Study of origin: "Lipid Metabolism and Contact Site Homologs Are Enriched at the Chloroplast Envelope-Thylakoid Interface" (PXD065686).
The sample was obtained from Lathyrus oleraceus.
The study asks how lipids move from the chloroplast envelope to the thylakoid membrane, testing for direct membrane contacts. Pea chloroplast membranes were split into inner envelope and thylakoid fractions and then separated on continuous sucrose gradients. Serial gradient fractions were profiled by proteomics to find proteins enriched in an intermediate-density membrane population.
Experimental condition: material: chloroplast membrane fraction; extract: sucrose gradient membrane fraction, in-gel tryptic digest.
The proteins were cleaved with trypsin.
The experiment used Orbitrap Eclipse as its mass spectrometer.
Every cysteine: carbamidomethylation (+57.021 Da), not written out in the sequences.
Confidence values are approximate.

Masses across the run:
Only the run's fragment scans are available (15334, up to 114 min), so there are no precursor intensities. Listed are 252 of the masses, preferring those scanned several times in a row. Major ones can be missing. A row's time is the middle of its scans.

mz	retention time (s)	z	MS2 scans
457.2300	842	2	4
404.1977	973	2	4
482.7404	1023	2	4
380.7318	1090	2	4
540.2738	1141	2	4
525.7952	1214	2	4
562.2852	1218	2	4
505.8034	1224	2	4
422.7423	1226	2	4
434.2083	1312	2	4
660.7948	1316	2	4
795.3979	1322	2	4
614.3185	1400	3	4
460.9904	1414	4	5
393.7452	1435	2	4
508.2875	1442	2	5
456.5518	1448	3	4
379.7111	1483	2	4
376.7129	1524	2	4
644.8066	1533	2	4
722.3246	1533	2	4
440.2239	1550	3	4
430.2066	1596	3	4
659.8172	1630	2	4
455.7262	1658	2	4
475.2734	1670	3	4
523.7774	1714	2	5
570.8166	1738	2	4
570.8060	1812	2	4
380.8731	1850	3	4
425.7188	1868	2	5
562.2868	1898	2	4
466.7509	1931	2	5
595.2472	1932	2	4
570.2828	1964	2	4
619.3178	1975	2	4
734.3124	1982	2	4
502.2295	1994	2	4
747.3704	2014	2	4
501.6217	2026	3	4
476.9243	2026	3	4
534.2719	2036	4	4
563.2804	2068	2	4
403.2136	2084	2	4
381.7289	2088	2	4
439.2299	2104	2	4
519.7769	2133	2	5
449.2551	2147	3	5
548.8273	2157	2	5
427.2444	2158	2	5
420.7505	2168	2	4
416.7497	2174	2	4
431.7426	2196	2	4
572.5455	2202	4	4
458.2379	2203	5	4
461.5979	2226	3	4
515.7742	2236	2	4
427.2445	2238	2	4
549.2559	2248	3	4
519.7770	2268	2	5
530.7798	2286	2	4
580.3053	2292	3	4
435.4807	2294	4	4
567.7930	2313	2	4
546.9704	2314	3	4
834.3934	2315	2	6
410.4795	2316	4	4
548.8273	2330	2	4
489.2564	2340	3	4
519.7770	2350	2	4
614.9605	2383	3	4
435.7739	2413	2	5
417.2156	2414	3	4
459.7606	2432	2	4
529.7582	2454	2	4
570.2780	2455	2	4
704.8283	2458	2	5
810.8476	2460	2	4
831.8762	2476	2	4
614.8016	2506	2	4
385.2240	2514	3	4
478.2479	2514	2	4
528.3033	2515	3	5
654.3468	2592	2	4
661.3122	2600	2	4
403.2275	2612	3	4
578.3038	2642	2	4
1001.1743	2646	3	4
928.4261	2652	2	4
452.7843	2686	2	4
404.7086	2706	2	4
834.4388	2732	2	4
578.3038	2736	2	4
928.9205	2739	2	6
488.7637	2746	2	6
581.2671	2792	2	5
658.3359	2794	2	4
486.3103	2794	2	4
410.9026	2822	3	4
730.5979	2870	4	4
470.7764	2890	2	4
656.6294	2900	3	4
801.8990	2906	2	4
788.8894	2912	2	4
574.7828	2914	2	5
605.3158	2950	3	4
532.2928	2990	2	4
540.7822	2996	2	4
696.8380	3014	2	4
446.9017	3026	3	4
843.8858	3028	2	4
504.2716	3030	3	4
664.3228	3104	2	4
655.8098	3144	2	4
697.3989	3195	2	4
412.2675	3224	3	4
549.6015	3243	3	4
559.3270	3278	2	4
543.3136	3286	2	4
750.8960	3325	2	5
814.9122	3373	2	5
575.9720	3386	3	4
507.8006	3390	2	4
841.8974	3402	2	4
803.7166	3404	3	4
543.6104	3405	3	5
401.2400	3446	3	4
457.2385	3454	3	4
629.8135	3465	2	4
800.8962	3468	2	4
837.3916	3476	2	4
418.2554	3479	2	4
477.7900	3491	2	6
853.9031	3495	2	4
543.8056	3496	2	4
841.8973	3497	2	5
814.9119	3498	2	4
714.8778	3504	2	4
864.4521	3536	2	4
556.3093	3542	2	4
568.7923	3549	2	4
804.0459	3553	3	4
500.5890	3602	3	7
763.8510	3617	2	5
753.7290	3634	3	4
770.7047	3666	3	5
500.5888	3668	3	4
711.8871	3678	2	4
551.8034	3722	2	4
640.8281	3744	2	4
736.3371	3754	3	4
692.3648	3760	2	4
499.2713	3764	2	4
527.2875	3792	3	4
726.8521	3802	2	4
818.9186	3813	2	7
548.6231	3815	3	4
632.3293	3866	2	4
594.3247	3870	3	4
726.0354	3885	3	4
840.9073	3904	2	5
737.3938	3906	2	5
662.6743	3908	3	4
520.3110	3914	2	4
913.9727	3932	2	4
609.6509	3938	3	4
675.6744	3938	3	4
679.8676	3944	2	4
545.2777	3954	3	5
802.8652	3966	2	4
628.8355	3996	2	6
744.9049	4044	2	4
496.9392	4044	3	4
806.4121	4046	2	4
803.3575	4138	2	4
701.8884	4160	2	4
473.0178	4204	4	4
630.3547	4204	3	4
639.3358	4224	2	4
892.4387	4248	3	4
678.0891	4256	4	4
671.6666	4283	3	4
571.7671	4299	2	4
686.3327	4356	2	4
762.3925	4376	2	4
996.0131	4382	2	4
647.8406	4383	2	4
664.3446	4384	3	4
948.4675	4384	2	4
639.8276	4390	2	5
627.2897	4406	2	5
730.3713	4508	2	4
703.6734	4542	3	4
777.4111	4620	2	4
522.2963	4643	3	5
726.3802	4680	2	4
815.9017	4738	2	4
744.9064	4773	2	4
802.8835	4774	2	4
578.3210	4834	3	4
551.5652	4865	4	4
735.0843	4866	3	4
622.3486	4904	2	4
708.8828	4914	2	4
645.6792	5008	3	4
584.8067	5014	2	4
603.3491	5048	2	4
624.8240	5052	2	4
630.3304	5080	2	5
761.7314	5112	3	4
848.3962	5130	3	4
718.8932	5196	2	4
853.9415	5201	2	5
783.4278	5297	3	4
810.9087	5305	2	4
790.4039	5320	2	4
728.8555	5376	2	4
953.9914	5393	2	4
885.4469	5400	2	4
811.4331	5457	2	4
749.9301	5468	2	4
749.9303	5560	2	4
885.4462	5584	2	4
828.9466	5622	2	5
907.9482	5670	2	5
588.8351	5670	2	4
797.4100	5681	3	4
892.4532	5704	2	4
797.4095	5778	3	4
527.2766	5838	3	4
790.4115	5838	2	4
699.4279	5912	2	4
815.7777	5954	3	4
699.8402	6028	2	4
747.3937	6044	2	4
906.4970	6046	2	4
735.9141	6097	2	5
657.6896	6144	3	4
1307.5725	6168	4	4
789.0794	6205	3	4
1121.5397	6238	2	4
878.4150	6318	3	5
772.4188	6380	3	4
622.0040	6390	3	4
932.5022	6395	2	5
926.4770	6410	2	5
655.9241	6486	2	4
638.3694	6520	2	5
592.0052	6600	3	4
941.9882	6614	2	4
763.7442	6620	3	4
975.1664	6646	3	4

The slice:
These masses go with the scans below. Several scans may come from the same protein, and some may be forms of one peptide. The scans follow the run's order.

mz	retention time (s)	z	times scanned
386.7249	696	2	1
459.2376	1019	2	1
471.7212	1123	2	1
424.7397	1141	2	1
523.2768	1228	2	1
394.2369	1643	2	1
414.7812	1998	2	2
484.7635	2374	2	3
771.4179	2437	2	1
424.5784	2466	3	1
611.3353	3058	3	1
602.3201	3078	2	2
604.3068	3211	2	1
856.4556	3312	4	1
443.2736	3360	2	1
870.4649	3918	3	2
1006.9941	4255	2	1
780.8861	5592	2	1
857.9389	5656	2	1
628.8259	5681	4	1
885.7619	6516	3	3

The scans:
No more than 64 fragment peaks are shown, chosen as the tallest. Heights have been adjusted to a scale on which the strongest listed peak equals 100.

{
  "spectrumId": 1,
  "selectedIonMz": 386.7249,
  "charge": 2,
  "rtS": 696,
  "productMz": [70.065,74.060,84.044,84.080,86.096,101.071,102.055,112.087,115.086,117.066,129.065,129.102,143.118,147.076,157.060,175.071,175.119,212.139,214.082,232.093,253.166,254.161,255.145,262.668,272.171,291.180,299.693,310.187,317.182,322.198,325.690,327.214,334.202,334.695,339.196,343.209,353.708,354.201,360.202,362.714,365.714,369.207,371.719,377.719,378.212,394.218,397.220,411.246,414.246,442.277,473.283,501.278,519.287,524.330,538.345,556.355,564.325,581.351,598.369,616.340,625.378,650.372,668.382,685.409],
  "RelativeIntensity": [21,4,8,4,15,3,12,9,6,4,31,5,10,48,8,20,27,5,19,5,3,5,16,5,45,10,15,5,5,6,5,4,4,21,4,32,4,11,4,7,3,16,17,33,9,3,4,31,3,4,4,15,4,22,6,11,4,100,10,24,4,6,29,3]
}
Assignments: 581.351: y5-NH3 | 147.076: a2 | 272.171: y2 | 377.719: parent-H2O++ | 343.209: y6++ | 411.246: y3-NH3 | 668.382: y6-NH3 | 175.119: y1 | 524.330: y4-NH3 | 334.695: y6-NH3++ | 70.065: imm. P | 175.071: b2 | 214.082: b3-H2O | 255.145: y2-NH3 | 86.096: imm. L/I | 299.693: y5++ | 501.278: b5 | 291.180: y5-NH3++ | 378.212: parent-NH3++ | 112.087: imm. R-NH3 | 157.060: b2-H2O | 262.668: y4-NH3++ | 254.161: y2-H2O | 232.093: b3 | 334.202: y6-H2O++ | 327.214: internal GLR | 473.283: a5 | 414.246: internal SGLR | 685.409: y6
Best match: SSGLRPR (near certain, 99%)
Protein: Magnesium transporter (KIW84_057140, A0A9D4X523)

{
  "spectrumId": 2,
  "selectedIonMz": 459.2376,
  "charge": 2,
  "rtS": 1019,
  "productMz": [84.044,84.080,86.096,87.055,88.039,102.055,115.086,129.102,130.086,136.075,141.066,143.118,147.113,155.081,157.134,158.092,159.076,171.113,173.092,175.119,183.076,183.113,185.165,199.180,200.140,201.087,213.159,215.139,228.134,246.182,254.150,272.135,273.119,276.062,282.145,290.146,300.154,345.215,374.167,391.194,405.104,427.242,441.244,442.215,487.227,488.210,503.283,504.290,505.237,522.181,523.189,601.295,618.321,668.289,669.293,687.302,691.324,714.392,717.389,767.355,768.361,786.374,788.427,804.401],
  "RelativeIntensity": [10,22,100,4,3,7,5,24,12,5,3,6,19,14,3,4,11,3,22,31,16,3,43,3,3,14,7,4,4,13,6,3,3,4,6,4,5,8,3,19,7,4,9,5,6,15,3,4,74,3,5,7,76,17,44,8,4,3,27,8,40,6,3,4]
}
Assignments: 86.096: imm. L/I | 618.321: y5 | 505.237: y4 | 185.165: internal VL-CO | 175.119: y1 | 717.389: y6 | 173.092: a2 | 391.194: y3 | 183.076: b2-H2O | 488.210: y4-NH3 | 201.087: b2 | 84.044: imm. E-H2O | 213.159: internal VL | 102.055: a1 | 601.295: y5-NH3 | 487.227: y4-H2O | 143.118: internal AV-CO | 282.145: b3-H2O | 300.154: b3 | 228.134: internal LN | 290.146: y2 | 158.092: y1-NH3 | 87.055: imm. N | 200.140: internal LN-CO | 788.427: y7 | 272.135: y2-H2O | 374.167: y3-NH3 | 171.113: internal AV | 273.119: y2-NH3 | 88.039: imm. D
Best match: EAVLNTDR (near certain, 99%)
Protein: DUF1995 domain-containing protein (KIW84_024099, A0A9D4YIH7)

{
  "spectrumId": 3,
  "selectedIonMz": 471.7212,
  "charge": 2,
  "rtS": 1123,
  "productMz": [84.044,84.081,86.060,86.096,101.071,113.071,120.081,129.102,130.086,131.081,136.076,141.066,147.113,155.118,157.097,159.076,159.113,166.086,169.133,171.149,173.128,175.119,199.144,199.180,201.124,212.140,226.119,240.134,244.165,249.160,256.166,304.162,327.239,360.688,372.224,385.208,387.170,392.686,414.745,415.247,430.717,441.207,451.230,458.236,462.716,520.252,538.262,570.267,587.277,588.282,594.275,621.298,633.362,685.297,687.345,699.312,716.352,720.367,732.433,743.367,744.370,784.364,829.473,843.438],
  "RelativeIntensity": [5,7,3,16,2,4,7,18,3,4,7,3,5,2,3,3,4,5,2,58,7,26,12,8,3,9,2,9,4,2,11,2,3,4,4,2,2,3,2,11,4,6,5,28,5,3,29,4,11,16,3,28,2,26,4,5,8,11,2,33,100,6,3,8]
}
Assignments: 538.262: y4 | 621.298: y5-CH4SO | 175.119: y1 | 685.297: y5 | 720.367: y6-CH4SO | 240.134: b3-H2O | 120.081: imm. F | 784.364: y6 | 462.716: parent-H2O++ | 451.230: y3 | 84.044: imm. E-H2O | 131.081: a2 | 360.688: y6-CH4SO++ | 520.252: y4-H2O | 141.066: b2-H2O | 159.076: b2 | 392.686: y6++ | 304.162: y2 | 387.170: b4-H2O
Best match: GTVM(+15.99)SFER (near certain, 99%)
Protein: DEAD-box ATP-dependent RNA helicase 3 (KIW84_064259, A0A9D4WDV2)
Likely interfering peptide: VVGVEPADR, charge 2, m/z 471.26; its peaks: 199.144: b2 | 256.166: b3 | 458.236: y4 | 587.277: y5 | 743.367: y7

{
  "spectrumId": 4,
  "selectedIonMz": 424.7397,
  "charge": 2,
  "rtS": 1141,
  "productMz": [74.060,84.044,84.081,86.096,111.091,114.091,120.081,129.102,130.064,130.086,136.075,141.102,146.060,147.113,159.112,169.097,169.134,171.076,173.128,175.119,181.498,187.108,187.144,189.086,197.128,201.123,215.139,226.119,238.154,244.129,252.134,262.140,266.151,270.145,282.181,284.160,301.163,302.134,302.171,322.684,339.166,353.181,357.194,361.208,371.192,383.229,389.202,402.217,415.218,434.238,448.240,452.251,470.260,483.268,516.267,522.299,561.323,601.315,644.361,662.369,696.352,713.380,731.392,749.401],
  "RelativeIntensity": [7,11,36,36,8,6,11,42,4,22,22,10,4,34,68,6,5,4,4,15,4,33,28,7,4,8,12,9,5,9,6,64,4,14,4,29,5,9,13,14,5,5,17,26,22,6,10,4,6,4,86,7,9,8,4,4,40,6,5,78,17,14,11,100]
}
Assignments: 749.401: y7 | 448.240: y4 | 662.369: y6 | 159.112: a2 | 262.140: y2 | 129.102: y1-H2O | 561.323: y5 | 86.096: imm. L/I | 84.081: imm. K-NH3 | 147.113: y1 | 187.108: b2 | 284.160: internal STL-H2O | 187.144: internal TL-CO | 361.208: y3 | 130.086: y1-NH3 | 270.145: b3-H2O | 322.684: y6-H2O++ | 302.171: internal STL | 215.139: internal TL | 731.392: y7-H2O | 389.202: internal STLS | 470.260: b5-H2O | 302.134: internal SVD | 244.129: y2-H2O | 201.123: internal LS | 74.060: imm. T | 189.086: internal ST | 169.097: b2-H2O | 383.229: b4-H2O | 415.218: internal LSVD | 644.361: y6-H2O | 197.128: internal TL-H2O | 173.128: internal LS-CO | 171.076: internal ST-H2O
Best match: VSTLSVDK (near certain, 99%)
Protein: GrpE protein homolog (KIW84_053944, A0A9D4WU13)

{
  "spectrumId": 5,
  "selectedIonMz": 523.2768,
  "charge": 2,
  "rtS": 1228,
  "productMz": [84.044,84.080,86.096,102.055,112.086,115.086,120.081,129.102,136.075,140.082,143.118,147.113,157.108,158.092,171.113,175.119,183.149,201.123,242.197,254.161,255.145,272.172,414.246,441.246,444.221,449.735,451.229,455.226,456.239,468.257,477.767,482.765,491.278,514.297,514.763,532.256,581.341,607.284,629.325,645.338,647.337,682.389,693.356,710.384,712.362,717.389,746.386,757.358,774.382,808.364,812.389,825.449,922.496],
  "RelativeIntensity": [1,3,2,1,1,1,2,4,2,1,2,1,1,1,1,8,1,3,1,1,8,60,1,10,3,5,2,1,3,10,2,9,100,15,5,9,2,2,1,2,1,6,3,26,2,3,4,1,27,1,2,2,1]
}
Assignments: 491.278: parent-CH4SO++ | 272.172: y2 | 774.382: b6 | 710.384: b6-CH4SO | 514.297: y4 | 468.257: b4-CH4SO | 532.256: b4 | 255.145: y2-NH3 | 175.119: y1 | 514.763: parent-NH3++ | 746.386: a6 | 86.096: imm. L/I | 825.449: y7-CH4SO | 645.338: b5 | 581.341: b5-CH4SO | 712.362: y6-CH4SO | 757.358: b6-NH3 | 157.108: y1-H2O | 242.197: a2 | 629.325: y5 | 158.092: y1-NH3 | 84.044: imm. E-H2O | 254.161: y2-H2O | 112.086: imm. R-NH3 | 102.055: imm. E
Best match: RLM(+15.99)DLEPR (near certain, 99%)
Protein: Magnesium transporter (KIW84_057140, A0A9D4X523)

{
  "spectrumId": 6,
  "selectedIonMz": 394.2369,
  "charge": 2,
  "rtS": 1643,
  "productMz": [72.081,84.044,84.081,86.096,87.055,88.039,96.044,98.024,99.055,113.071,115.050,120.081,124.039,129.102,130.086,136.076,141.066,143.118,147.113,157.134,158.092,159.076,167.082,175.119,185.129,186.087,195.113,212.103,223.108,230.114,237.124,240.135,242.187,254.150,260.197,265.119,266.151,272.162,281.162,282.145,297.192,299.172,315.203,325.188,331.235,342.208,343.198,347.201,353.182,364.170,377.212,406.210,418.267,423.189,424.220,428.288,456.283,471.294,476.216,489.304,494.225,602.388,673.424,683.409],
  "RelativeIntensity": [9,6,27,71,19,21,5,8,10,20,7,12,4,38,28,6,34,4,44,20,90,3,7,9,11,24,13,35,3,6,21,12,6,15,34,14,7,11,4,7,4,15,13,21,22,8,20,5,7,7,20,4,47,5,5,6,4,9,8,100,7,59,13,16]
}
Assignments: 489.304: y5 | 158.092: a2 | 86.096: imm. L/I | 602.388: y6 | 418.267: y4 | 147.113: y1 | 129.102: y1-H2O | 212.103: internal ASA-H2O | 141.066: internal AS-H2O | 260.197: y2 | 130.086: y1-NH3 | 84.081: imm. K-NH3 | 186.087: b2 | 331.235: y3 | 157.134: internal AL-CO | 343.198: internal ALAS | 87.055: a1 | 299.172: b3 | 254.150: internal LAS-H2O | 673.424: y7 | 185.129: internal AL | 272.162: internal LAS | 471.294: y5-H2O | 353.182: b4-NH3 | 282.145: b3-NH3 | 242.187: y2-H2O | 230.114: internal ASA | 281.162: b3-H2O | 159.076: internal AS
Best match: NALASALK (near certain, 99%)
Protein: non-specific serine/threonine protein kinase (KIW84_022900, A0A9D5B780)

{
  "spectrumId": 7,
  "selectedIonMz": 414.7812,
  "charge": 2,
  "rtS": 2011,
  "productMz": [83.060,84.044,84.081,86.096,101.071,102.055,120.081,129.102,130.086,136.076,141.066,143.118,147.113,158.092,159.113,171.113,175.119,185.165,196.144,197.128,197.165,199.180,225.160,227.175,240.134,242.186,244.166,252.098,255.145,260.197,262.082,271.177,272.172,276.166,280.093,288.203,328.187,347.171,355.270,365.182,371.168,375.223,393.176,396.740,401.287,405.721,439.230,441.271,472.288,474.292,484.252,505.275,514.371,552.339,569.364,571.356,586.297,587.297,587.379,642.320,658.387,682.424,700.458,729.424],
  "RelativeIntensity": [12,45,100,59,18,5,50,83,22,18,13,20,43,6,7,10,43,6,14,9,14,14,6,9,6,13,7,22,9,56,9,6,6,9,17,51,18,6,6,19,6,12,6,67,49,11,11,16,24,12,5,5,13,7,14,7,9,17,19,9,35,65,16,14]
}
Assignments: 84.081: imm. K-NH3 | 129.102: y1-H2O | 86.096: imm. L/I | 260.197: y2 | 147.113: y1 | 130.086: y1-NH3 | 587.379: y5 | 328.187: internal IVD | 441.271: internal LIVD | 700.458: y6 | 569.364: b5 | 242.186: b2 | 474.292: y4 | 375.223: y3 | 552.339: b5-NH3 | 225.160: b2-NH3 | 355.270: b3
Best match: KLIVDIK (near certain, 99%)
Protein: Protein TRIGALACTOSYLDIACYLGLYCEROL 4, chloroplastic (KIW84_046252, A0A9D5AVA2)

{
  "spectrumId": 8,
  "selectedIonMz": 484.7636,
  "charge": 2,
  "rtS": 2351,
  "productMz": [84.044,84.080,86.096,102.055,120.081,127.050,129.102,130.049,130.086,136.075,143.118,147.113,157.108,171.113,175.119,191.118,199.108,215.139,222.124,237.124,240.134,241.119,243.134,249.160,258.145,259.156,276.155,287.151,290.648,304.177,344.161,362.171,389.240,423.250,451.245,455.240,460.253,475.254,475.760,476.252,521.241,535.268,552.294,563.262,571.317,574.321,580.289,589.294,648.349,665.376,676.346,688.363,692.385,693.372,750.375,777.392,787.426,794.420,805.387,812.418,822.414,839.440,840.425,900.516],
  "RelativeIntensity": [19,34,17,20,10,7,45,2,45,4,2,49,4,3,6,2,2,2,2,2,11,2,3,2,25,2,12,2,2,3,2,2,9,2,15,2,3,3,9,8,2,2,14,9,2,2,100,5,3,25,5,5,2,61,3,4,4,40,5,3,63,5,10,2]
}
Assignments: 580.289: b4 | 822.414: b6 | 693.372: b5 | 147.113: y1 | 129.102: y1-H2O | 130.086: y1-NH3 | 794.420: a6 | 84.080: imm. K-NH3 | 258.145: y2-H2O | 665.376: a5 | 102.055: imm. E | 84.044: imm. E-H2O | 86.096: imm. L/I | 451.245: b3 | 552.294: a4 | 276.155: y2 | 120.081: imm. F | 563.262: b4-NH3 | 475.760: parent-H2O++ | 389.240: y3 | 476.252: parent-NH3++ | 805.387: b6-NH3 | 676.346: b5-NH3 | 304.177: b2 | 812.418: y6 | 243.134: internal EL | 423.250: a3 | 287.151: b2-NH3 | 215.139: internal EL-CO | 290.648: b4++
Best match: RFFELEK (near certain, 99%)
Protein: Protein RETICULATA-RELATED 4 (KIW84_074924, A0A9D5A168)

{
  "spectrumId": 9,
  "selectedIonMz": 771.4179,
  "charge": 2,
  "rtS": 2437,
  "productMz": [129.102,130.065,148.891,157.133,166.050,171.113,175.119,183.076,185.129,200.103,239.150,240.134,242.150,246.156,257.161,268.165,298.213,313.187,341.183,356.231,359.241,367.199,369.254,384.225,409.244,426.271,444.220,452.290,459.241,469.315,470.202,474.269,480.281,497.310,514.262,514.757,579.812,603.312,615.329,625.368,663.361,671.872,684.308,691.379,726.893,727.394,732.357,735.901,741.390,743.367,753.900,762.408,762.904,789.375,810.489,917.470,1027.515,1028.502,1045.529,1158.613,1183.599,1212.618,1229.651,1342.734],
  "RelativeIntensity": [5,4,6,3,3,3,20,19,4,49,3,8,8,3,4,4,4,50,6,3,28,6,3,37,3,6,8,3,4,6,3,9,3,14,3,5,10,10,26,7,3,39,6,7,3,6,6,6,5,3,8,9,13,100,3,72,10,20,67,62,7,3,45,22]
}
Assignments: 789.375: y7 | 917.470: y8 | 1045.529: y9 | 1158.613: y10 | 313.187: b3 | 200.103: b2 | 1229.651: y11 | 671.872: y12++ | 384.225: b4 | 359.241: y3 | 615.329: y11++ | 1342.734: y12 | 175.119: y1 | 1028.502: y9-NH3 | 183.076: b2-NH3 | 497.310: b5 | 762.904: parent-NH3++ | 579.812: y10++ | 1027.515: y9-H2O | 603.312: y5 | 474.269: y4 | 762.408: parent-H2O++ | 242.150: internal QL | 625.368: b6 | 1183.599: b11 | 735.901: y13++ | 732.357: y6 | 426.271: internal QLAL | 367.199: b4-NH3 | 727.394: y13-NH3++ | 469.315: a5 | 514.757: y9-NH3++ | 185.129: internal LA | 298.213: internal LAL | 257.161: internal QK | 459.241: y8++ | 726.893: y13-H2O++ | 246.156: y2 | 810.489: b8 | 663.361: y12-NH3++ | 356.231: a4 | 480.281: b5-NH3 | 157.133: internal LA-CO | 514.262: y9-H2O++ | 1212.618: y11-NH3
Best match: AQLALQKGEEDLAR (near certain, 99%)
Protein: Membrane-associated protein VIPP1, chloroplastic (VIPP1, Q03943)

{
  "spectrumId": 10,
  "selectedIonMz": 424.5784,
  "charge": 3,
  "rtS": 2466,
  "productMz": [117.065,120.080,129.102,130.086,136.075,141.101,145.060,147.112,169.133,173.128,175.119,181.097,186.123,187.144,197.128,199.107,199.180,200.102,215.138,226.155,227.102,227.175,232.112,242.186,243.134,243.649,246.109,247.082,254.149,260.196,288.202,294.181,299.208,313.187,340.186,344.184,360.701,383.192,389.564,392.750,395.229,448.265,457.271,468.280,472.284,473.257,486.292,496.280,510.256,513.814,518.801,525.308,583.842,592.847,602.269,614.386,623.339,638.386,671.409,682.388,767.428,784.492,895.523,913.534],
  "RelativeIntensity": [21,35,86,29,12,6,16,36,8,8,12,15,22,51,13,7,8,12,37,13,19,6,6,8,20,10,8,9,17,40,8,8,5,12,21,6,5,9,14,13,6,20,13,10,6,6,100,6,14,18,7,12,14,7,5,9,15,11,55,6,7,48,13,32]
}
Assignments: 486.292: y4 | 129.102: y1-H2O | 671.409: y6 | 187.144: internal TL-CO | 784.492: y7 | 260.196: y2 | 215.138: internal TL | 147.112: y1 | 913.534: y8 | 130.086: y1-NH3 | 186.123: internal GK | 340.186: internal PEL | 117.065: a2 | 448.265: y8-H2O++ | 243.134: internal LE | 227.102: internal PE | 513.814: y9++ | 145.060: b2 | 583.842: y11-H2O++ | 197.128: internal TL-H2O | 226.155: internal KP | 895.523: y8-H2O | 457.271: y8++ | 392.750: y7++ | 243.649: y4++ | 468.280: y4-H2O | 614.386: y5 | 246.109: b3 | 242.186: y2-H2O | 199.107: internal PE-CO | 592.847: y11++ | 344.184: internal TLE | 299.208: internal LGK
Best match: SGTLELGKPELK (near certain, 99%)
Protein: Variant 2 (KIW84_060966, A0A9D4W1M5)

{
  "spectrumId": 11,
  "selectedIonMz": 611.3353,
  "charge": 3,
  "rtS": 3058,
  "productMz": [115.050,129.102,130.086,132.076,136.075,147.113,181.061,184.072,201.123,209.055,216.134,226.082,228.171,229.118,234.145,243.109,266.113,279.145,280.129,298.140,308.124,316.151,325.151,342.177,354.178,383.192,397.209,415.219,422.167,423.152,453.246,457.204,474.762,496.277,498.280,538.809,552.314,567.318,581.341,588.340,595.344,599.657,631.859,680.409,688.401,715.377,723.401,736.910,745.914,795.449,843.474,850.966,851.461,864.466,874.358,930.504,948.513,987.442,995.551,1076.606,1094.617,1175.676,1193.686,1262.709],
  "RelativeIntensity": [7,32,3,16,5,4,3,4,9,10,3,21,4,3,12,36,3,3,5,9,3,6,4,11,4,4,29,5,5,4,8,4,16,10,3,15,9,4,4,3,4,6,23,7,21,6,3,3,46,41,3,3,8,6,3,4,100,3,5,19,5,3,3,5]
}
Assignments: 948.513: y9 | 745.914: y14++ | 795.449: y15++ | 243.109: b2 | 129.102: y1-H2O | 397.209: y3 | 631.859: y12++ | 226.082: b2-NH3 | 688.401: y13++ | 1076.606: y10 | 474.762: y9++ | 538.809: y10++ | 234.145: y2 | 342.177: b3 | 496.277: y4 | 201.123: internal IS | 298.140: internal DIS-H2O | 552.314: internal PGAQVV | 453.246: internal PGAQV | 851.461: y8 | 316.151: internal DIS | 415.219: internal VDIS | 1262.709: y12 | 136.075: imm. Y | 595.344: y5 | 228.171: internal VK | 930.504: y9-H2O | 325.151: b3-NH3 | 147.113: y1 | 354.178: internal PGAQ | 457.204: b4 | 588.340: y11++ | 1175.676: y11 | 850.966: y16-NH3++ | 736.910: y14-H2O++ | 229.118: internal DI | 216.134: y2-H2O | 130.086: y1-NH3 | 723.401: y6
Best match: NQVDISVKPGAQVVYSK (near certain, 99%)
Protein: 20 kDa chaperonin, chloroplastic (KIW84_013778, A0A9D5GY82)

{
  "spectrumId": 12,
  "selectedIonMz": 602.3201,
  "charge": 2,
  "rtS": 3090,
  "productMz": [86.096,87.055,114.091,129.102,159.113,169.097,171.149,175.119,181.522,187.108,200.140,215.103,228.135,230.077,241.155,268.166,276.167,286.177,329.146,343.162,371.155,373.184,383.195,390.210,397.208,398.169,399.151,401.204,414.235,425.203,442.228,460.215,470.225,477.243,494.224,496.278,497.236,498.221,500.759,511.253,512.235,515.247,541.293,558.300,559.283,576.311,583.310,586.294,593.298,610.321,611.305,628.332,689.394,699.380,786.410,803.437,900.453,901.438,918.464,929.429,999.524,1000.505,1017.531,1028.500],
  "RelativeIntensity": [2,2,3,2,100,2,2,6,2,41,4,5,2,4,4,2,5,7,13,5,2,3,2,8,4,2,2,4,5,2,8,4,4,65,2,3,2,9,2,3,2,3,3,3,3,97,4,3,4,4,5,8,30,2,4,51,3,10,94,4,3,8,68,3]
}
Assignments: 159.113: a2 | 576.311: y5 | 918.464: y8 | 1017.531: y9 | 477.243: y4 | 803.437: y7 | 187.108: b2 | 689.394: y6 | 329.146: internal VDN | 901.438: y8-NH3 | 498.221: b5-NH3 | 442.228: internal VDNL | 390.210: y3 | 628.332: b6 | 1000.505: y9-NH3 | 286.177: b3 | 175.119: y1 | 611.305: b6-NH3 | 414.235: internal NLVS | 215.103: internal VD | 343.162: internal DNL | 276.167: y2 | 610.321: b6-H2O | 230.077: internal DN | 786.410: y7-NH3 | 401.204: b4 | 200.140: internal NL-CO | 460.215: y4-NH3 | 515.247: b5 | 559.283: y5-NH3 | 999.524: y9-H2O | 900.453: y8-H2O | 558.300: y5-H2O | 373.184: y3-NH3 | 87.055: imm. N | 169.097: b2-H2O | 228.135: internal NL | 383.195: b4-H2O | 497.236: b5-H2O | 86.096: imm. L/I | 268.166: b3-H2O | 500.759: y9-NH3++
Best match: SVVDNLVSNTR (near certain, 99%)
Protein: Membrane-associated protein VIPP1, chloroplastic (VIPP1, Q03943)

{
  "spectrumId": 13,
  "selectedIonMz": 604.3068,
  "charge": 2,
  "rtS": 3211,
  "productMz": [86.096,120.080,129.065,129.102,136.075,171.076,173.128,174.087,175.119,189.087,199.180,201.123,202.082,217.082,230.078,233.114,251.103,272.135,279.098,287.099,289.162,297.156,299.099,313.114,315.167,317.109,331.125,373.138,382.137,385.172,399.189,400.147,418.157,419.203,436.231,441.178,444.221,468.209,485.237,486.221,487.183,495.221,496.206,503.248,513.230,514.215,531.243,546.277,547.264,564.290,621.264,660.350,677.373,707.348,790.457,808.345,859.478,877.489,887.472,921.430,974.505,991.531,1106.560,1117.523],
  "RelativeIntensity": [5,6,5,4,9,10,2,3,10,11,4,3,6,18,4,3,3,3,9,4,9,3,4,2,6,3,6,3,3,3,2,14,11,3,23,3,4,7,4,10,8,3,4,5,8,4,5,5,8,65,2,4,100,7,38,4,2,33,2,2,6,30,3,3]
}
Assignments: 677.373: y5 | 564.290: y4 | 790.457: y6 | 877.489: y7 | 991.531: y8 | 436.231: y3 | 217.082: b2 | 400.147: b4-H2O | 418.157: b4 | 189.087: a2 | 175.119: y1 | 289.162: y2 | 513.230: b5-H2O | 547.264: y4-NH3 | 974.505: y8-NH3 | 202.082: internal NS | 331.125: b3 | 120.080: imm. F | 315.167: internal NSL | 546.277: y4-H2O | 531.243: b5 | 86.096: imm. L/I | 503.248: a5 | 660.350: y5-NH3 | 514.215: b5-NH3 | 299.099: internal DNS-H2O | 230.078: internal DN | 272.135: y2-NH3 | 1106.560: y9 | 297.156: internal NSL-H2O | 317.109: internal DNS | 201.123: internal SL | 419.203: y3-NH3 | 174.087: internal NS-CO | 313.114: b3-H2O | 173.128: internal SL-CO | 859.478: y7-H2O
Best match: TDNSLIQFNR (near certain, 99%)
Protein: non-specific serine/threonine protein kinase (KIW84_022900, A0A9D5B780)

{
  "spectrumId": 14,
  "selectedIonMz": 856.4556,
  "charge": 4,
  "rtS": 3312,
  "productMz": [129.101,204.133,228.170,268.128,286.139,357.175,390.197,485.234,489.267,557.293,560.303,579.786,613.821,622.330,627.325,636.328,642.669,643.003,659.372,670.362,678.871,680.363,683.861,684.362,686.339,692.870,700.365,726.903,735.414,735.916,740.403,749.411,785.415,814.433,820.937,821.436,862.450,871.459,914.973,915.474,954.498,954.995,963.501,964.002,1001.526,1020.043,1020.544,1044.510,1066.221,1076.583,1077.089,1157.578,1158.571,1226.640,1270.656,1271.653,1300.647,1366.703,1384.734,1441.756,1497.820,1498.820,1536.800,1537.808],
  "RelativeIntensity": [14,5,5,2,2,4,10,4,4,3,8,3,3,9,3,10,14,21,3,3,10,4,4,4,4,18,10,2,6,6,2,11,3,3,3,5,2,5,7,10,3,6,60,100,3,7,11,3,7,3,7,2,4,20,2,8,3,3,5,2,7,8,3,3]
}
Assignments: 964.002: y20++ isotope | 963.501: y20++ | 643.003: y20+++ isotope | 1226.640: y13 | 692.870: b13++ | 129.101: y1-H2O | 642.669: y20+++ | 1020.544: y21++ isotope | 749.411: b14++ | 390.197: y4 | 636.328: b12++ | 915.474: b8 | 1498.820: b14 isotope | 1271.653: b12 | 560.303: y6 | 1497.820: b14 | 1020.043: y21++ | 1077.089: y22++ isotope | 914.973: y19++ | 954.995: y20-NH3++ | 871.459: y18++ | 204.133: y2 | 1384.734: b13 | 821.436: y17++ isotope | 228.170: b2 | 684.362: b13-NH3++ | 1158.571: b11 | 489.267: y5 | 683.861: b13-H2O++ | 686.339: b6 | 485.234: internal PSTAQ | 680.363: y21+++ | 357.175: internal EGGI | 1001.526: y11 | 557.293: b5 | 613.821: y13++ | 659.372: y7 | 820.937: y17++ | 954.498: y20-H2O++ | 1076.583: y22++ | 814.433: b7 | 579.786: b11++ | 627.325: b12-H2O++ | 785.415: y16++ | 740.403: b14-H2O++ | 1441.756: y15 | 268.128: internal PST-H2O | 862.450: y18-H2O++ | 286.139: internal PST
Best match: VKEAEEKTEGGILLPSTAQSKPQGGEVVAVGEGK (near certain, 99%)
Protein: 20 kDa chaperonin, chloroplastic (KIW84_013778, A0A9D5GY82)

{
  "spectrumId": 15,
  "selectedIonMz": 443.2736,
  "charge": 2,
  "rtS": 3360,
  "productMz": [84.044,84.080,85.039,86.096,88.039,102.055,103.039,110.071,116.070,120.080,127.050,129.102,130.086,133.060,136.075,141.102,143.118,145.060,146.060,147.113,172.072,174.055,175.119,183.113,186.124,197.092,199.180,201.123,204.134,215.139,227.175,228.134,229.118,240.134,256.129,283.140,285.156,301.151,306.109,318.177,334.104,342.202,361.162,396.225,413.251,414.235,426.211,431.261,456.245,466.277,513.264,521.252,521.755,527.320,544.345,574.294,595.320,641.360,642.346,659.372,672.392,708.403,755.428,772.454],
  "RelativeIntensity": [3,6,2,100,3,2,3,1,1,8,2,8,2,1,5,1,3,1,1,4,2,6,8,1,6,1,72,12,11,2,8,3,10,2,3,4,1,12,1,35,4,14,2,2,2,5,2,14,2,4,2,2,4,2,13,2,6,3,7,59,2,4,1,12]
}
Assignments: 86.096: imm. L/I | 199.180: a2 | 659.372: y6 | 318.177: y3 | 431.261: y4 | 342.202: b3 | 544.345: y5 | 301.151: y3-NH3 | 772.454: y7 | 201.123: internal ID-CO | 204.134: y2 | 229.118: internal ID | 129.102: y1-H2O | 227.175: b2 | 642.346: y6-NH3 | 84.080: imm. K-NH3 | 186.124: y2-H2O | 414.235: y4-NH3 | 147.113: y1 | 641.360: y6-H2O | 228.134: internal IN | 88.039: imm. D | 130.086: y1-NH3 | 456.245: internal DLIN | 172.072: internal NG | 527.320: y5-NH3 | 413.251: y4-H2O | 755.428: y7-NH3 | 285.156: internal ING
Best match: LIDLINGK (near certain, 99%)
Protein: DEAD-box ATP-dependent RNA helicase 3 (KIW84_064259, A0A9D4WDV2)

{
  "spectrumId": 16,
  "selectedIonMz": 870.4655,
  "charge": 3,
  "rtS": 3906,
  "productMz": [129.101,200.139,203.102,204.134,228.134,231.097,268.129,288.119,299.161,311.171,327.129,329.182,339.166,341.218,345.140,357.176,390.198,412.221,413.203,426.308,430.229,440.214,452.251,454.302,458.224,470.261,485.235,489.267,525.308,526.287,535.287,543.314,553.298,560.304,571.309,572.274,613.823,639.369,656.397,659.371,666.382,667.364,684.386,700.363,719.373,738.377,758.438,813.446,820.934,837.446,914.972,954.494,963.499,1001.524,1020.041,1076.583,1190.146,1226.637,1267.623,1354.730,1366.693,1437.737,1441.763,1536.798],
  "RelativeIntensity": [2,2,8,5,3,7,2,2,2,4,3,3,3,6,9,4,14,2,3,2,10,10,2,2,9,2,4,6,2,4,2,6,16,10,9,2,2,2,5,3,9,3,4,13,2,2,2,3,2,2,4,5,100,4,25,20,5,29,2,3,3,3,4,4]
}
Compared with scan 14, the neutral mass is about 813.42 Da lighter. Recurring here: that scan's y13, y13++, y15, y17++, y19++, y20++, y21++ and y22++. Shifted by that mass: that scan's b12 to 458.224 (b5 here), b13 to 571.309 (b6 here), b14 to 684.386 (b7 here).
Assignments: 963.499: y20++ | 1226.637: y13 | 1020.041: y21++ | 1076.583: y22++ | 553.298: b6-H2O | 390.198: y4 | 560.304: y6 | 430.229: a5 | 440.214: b5-H2O | 571.309: b6 | 666.382: b7-H2O | 458.224: b5 | 345.140: b4 | 203.102: a2 | 231.097: b2 | 543.314: a6 | 489.267: y5 | 341.218: internal GGIL | 954.494: y20-H2O++ | 1190.146: y25++ | 204.134: y2 | 656.397: a7 | 485.235: internal PSTAQ | 357.176: internal EGGI | 684.386: b7 | 1441.763: y15 | 1001.524: y11 | 914.972: y19++ | 659.371: y7 | 1354.730: y14 | 327.129: b4-H2O | 228.134: internal GGI | 820.934: y17++ | 129.101: y1-H2O | 288.119: b3 | 758.438: y8 | 613.823: y13++
Best match: TEGGILLPSTAQSKPQGGEVVAVGEGK (near certain, 99%)
Protein: 20 kDa chaperonin, chloroplastic (KIW84_013778, A0A9D5GY82)

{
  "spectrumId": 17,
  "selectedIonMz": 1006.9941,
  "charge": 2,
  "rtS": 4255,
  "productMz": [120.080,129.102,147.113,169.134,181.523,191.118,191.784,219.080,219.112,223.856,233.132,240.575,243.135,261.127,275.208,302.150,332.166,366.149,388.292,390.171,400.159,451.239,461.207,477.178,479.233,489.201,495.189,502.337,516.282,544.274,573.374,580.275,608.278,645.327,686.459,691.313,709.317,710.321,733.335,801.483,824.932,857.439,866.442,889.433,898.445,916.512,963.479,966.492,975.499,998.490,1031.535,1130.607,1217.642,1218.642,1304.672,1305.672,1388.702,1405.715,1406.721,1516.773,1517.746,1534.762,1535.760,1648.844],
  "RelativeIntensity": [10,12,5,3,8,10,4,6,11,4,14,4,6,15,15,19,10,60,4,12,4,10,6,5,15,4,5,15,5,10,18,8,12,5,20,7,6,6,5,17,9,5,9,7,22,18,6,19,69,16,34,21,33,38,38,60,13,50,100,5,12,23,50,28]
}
Assignments: 366.149: b3 | 1405.715: y13 | 1218.642: y11 isotope | 1304.672: y12 | 1031.535: y9 | 1217.642: y11 | 1534.762: y14 | 1130.607: y10 | 686.459: y6 | 302.150: b3-CH4SO | 573.374: y5 | 916.512: y8 | 801.483: y7 | 998.490: parent-NH3++ | 479.233: b4 | 261.127: internal M(+15.99)L | 275.208: y2 | 502.337: y4 | 233.132: internal M(+15.99)L-CO | 1388.702: y13-NH3 | 390.171: internal M(+15.99)LE | 608.278: b5 | 1517.746: y14-NH3 | 129.102: y1-H2O | 219.112: b2 | 120.080: imm. F | 544.274: b5-CH4SO | 332.166: internal AM(+15.99)L | 191.118: a2 | 451.239: a4 | 889.433: y16-NH3++ | 691.313: b6-H2O | 243.135: internal LE | 461.207: internal AM(+15.99)LE | 709.317: b6 | 219.080: internal AM(+15.99) | 1516.773: y14-H2O | 645.327: b6-CH4SO | 147.113: y1 | 388.292: y3
Best match: FAM(+15.99)LETSSVDDDLANLKK (near certain, 99%)
Protein: Membrane-associated protein VIPP1, chloroplastic (VIPP1, Q03943)

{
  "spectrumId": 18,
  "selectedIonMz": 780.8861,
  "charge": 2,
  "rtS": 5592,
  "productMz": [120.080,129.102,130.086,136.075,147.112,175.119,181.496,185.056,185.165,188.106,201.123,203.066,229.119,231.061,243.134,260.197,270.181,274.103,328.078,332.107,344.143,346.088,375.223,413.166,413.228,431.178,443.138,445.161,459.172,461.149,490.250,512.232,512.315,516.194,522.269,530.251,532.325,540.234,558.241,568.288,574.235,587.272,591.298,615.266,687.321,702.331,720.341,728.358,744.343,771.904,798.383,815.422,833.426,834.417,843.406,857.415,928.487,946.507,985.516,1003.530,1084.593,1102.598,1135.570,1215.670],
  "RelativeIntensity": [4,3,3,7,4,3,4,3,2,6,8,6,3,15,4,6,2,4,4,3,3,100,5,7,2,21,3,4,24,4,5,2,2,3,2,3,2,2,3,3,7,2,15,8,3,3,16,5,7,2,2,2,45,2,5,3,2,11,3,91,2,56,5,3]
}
Assignments: 346.088: b3 | 1003.530: y9 | 1102.598: y10 | 833.426: y7 | 459.172: b4 | 431.178: a4 | 720.341: y6 | 231.061: b2 | 591.298: y5 | 946.507: y8 | 201.123: internal DI-CO | 615.266: b6 | 203.066: a2 | 260.197: y2 | 375.223: y3 | 490.250: y4 | 328.078: b3-H2O | 461.149: internal ETDD | 147.112: y1 | 243.134: internal LE | 702.331: y6-H2O | 332.107: internal TDD | 344.143: internal DDI | 129.102: y1-H2O | 985.516: y9-H2O | 229.119: internal DI | 558.241: b5 | 130.086: y1-NH3 | 1215.670: y11 | 270.181: internal IVG | 1084.593: y10-H2O | 815.422: y7-H2O | 540.234: b5-H2O
Best match: DDDIVGILETDDIK (near certain, 99%)
Protein: 20 kDa chaperonin, chloroplastic (KIW84_013778, A0A9D5GY82)

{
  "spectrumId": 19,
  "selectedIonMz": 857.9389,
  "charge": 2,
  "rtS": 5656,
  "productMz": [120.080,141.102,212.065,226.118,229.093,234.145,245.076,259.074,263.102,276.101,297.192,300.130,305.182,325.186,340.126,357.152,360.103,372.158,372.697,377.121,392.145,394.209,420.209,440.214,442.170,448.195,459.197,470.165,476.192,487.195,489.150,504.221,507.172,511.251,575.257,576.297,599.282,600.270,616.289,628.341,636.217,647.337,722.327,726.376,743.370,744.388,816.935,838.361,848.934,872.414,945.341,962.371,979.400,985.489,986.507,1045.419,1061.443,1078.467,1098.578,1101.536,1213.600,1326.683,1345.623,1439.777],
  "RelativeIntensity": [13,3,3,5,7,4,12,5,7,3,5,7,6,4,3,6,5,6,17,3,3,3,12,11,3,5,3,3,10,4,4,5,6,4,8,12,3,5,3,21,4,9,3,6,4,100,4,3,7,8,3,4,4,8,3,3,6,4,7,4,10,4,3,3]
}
Assignments: 628.341: y5 | 1213.600: y10 | 872.414: y7 | 985.489: y8 | 1098.578: y9 | 848.934: parent-H2O++ | 372.158: b3-NH3 | 259.074: b2-NH3 | 600.270: b5-NH3 | 1326.683: y11 | 743.370: y6 | 325.186: b3-CH4SO | 276.101: b2 | 599.282: b5-H2O | 1439.777: y12
Best match: QM(+15.99)LLDLLEDPNEIR (near certain, 99%)
Protein: Magnesium transporter (KIW84_057140, A0A9D4X523)

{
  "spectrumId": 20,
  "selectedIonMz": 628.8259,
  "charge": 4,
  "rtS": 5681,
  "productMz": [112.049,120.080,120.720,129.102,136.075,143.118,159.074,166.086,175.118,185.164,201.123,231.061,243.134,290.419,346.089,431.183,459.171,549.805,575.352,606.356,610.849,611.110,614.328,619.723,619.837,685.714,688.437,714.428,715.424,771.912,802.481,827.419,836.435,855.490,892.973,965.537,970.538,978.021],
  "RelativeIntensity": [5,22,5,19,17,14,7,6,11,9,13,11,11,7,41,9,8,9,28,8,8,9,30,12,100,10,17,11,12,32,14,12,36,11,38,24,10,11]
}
Compared with scan 18, this peptide measures about 951.52 Da heavier. Shared peaks include scan 18's b2, b3 and b4.
Assignments: 346.089: b3 | 892.973: y15++ | 836.435: y14++ | 771.912: y13++ | 614.328: y5 | 827.419: y14-H2O++ | 855.490: y7 | 978.021: y17++ | 231.061: b2 | 175.118: y1 | 970.538: y8 | 606.356: y10++ | 459.171: b4
Best match: DDDIVGILETDDIKDLKPLNDR (near certain, 99%)
Protein: 20 kDa chaperonin, chloroplastic (KIW84_013778, A0A9D5GY82)

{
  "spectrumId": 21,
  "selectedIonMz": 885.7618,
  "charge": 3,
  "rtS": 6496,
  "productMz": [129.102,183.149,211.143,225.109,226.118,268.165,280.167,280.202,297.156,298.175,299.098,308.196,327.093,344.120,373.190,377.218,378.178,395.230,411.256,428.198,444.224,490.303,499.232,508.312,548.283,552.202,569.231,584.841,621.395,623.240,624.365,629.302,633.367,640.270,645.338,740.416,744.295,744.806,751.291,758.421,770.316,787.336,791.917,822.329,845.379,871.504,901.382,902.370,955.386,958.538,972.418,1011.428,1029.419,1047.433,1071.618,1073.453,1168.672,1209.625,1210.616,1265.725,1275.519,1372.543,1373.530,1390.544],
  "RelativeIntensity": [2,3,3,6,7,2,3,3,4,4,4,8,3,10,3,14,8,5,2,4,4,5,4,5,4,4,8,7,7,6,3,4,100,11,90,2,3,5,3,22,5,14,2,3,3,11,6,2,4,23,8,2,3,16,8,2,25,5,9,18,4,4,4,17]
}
Assignments: 633.367: y12++ | 645.338: y6 | 1168.672: y11 | 958.538: y9 | 758.421: y7 | 1265.725: y12 | 1390.544: b14 | 787.336: b8 | 871.504: y8 | 640.270: b7 | 344.120: b4 | 378.178: y3 | 972.418: b10 | 569.231: b6 | 308.196: internal PPL | 1071.618: y10 | 226.118: internal PQ | 621.395: internal PPLSLL | 584.841: y11++ | 623.240: b7-NH3 | 901.382: b9 | 770.316: b8-NH3 | 395.230: internal PPLS | 508.312: internal PPLSL | 499.232: internal PGLCA | 1373.530: b14-NH3 | 444.224: internal PQAF | 552.202: b6-NH3 | 955.386: b10-NH3 | 1275.519: b13 | 548.283: y5 | 297.156: internal PQA | 1372.543: b14-H2O | 629.302: internal PQAFNA | 428.198: internal PGLC | 298.175: internal PLS | 211.143: internal PL | 183.149: internal PL-CO | 327.093: b4-NH3 | 624.365: y12-H2O++ | 280.167: internal PLS-H2O | 791.917: y15++ | 1073.453: b11 | 129.102: y1-H2O | 268.165: internal LPG | 411.256: internal PLSL
Best match: N(+0.98)GGNPQAFNATDSDPPLSLLPGLCAK (toss-up, 60%) / NGGN(+0.98)PQAFNATDSDPPLSLLPGLCAK (long shot, 30%)
These differ only in where the modification sits.
Protein: Protein TRIGALACTOSYLDIACYLGLYCEROL 4, chloroplastic (KIW84_046252, A0A9D5AVA2)

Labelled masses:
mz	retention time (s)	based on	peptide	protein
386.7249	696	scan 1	SSGLRPR	Magnesium transporter (A0A9D4X523)
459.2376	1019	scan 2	EAVLNTDR	DUF1995 domain-containing protein (A0A9D4YIH7)
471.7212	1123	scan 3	GTVM(+15.99)SFER	DEAD-box ATP-dependent RNA helicase 3 (A0A9D4WDV2)
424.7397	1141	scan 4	VSTLSVDK	GrpE protein homolog (A0A9D4WU13)
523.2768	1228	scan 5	RLM(+15.99)DLEPR	Magnesium transporter (A0A9D4X523)
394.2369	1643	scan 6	NALASALK	non-specific serine/threonine protein kinase (A0A9D5B780)
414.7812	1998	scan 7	KLIVDIK	Protein TRIGALACTOSYLDIACYLGLYCEROL 4, chloroplastic (A0A9D5AVA2)
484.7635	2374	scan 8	RFFELEK	Protein RETICULATA-RELATED 4 (A0A9D5A168)
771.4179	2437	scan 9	AQLALQKGEEDLAR	VIPP1
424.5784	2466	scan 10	SGTLELGKPELK	Variant 2 (A0A9D4W1M5)
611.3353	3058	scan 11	NQVDISVKPGAQVVYSK	20 kDa chaperonin, chloroplastic (A0A9D5GY82)
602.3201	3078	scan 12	SVVDNLVSNTR	VIPP1
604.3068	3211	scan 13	TDNSLIQFNR	non-specific serine/threonine protein kinase (A0A9D5B780)
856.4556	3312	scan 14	VKEAEEKTEGGILLPSTAQSKPQGGEVVAVGEGK	20 kDa chaperonin, chloroplastic (A0A9D5GY82)
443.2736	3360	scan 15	LIDLINGK	DEAD-box ATP-dependent RNA helicase 3 (A0A9D4WDV2)
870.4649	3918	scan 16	TEGGILLPSTAQSKPQGGEVVAVGEGK	20 kDa chaperonin, chloroplastic (A0A9D5GY82)
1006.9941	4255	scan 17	FAM(+15.99)LETSSVDDDLANLKK	VIPP1
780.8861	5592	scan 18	DDDIVGILETDDIK	20 kDa chaperonin, chloroplastic (A0A9D5GY82)
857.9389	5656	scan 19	QM(+15.99)LLDLLEDPNEIR	Magnesium transporter (A0A9D4X523)
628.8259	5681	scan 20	DDDIVGILETDDIKDLKPLNDR	20 kDa chaperonin, chloroplastic (A0A9D5GY82)
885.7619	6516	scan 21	N(+0.98)GGNPQAFNATDSDPPLSLLPGLCAK (site uncertain)	Protein TRIGALACTOSYLDIACYLGLYCEROL 4, chloroplastic (A0A9D5AVA2)

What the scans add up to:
- Scans 1, 5 and 19: 3 peptides of Magnesium transporter (KIW84_057140, A0A9D4X523). These scans cover residues 148-154, 248-255 and 294-307 of its 453 residues.
- Scans 3 and 15: 2 peptides of DEAD-box ATP-dependent RNA helicase 3 (KIW84_064259, A0A9D4WDV2). These scans cover residues 229-236 and 450-457 of its 625 residues.
- Scans 6 and 13: 2 peptides of non-specific serine/threonine protein kinase (KIW84_022900, A0A9D5B780). These scans cover residues 391-400 and 535-542 of its 575 residues.
- Scans 7 and 21: 2 peptides of Protein TRIGALACTOSYLDIACYLGLYCEROL 4, chloroplastic (KIW84_046252, A0A9D5AVA2). These scans cover residues 103-109 and 226-251 of its 467 residues.
- Scans 9, 12 and 17: 3 peptides of Membrane-associated protein VIPP1, chloroplastic (VIPP1, Q03943). These scans cover residues 135-148, 173-183 and 257-274 of its 323 residues.
- Scans 11, 14, 16, 18 and 20: 5 peptides of 20 kDa chaperonin, chloroplastic (KIW84_013778, A0A9D5GY82). These scans cover residues 74-107, 112-128 and 146-167 of its 254 residues.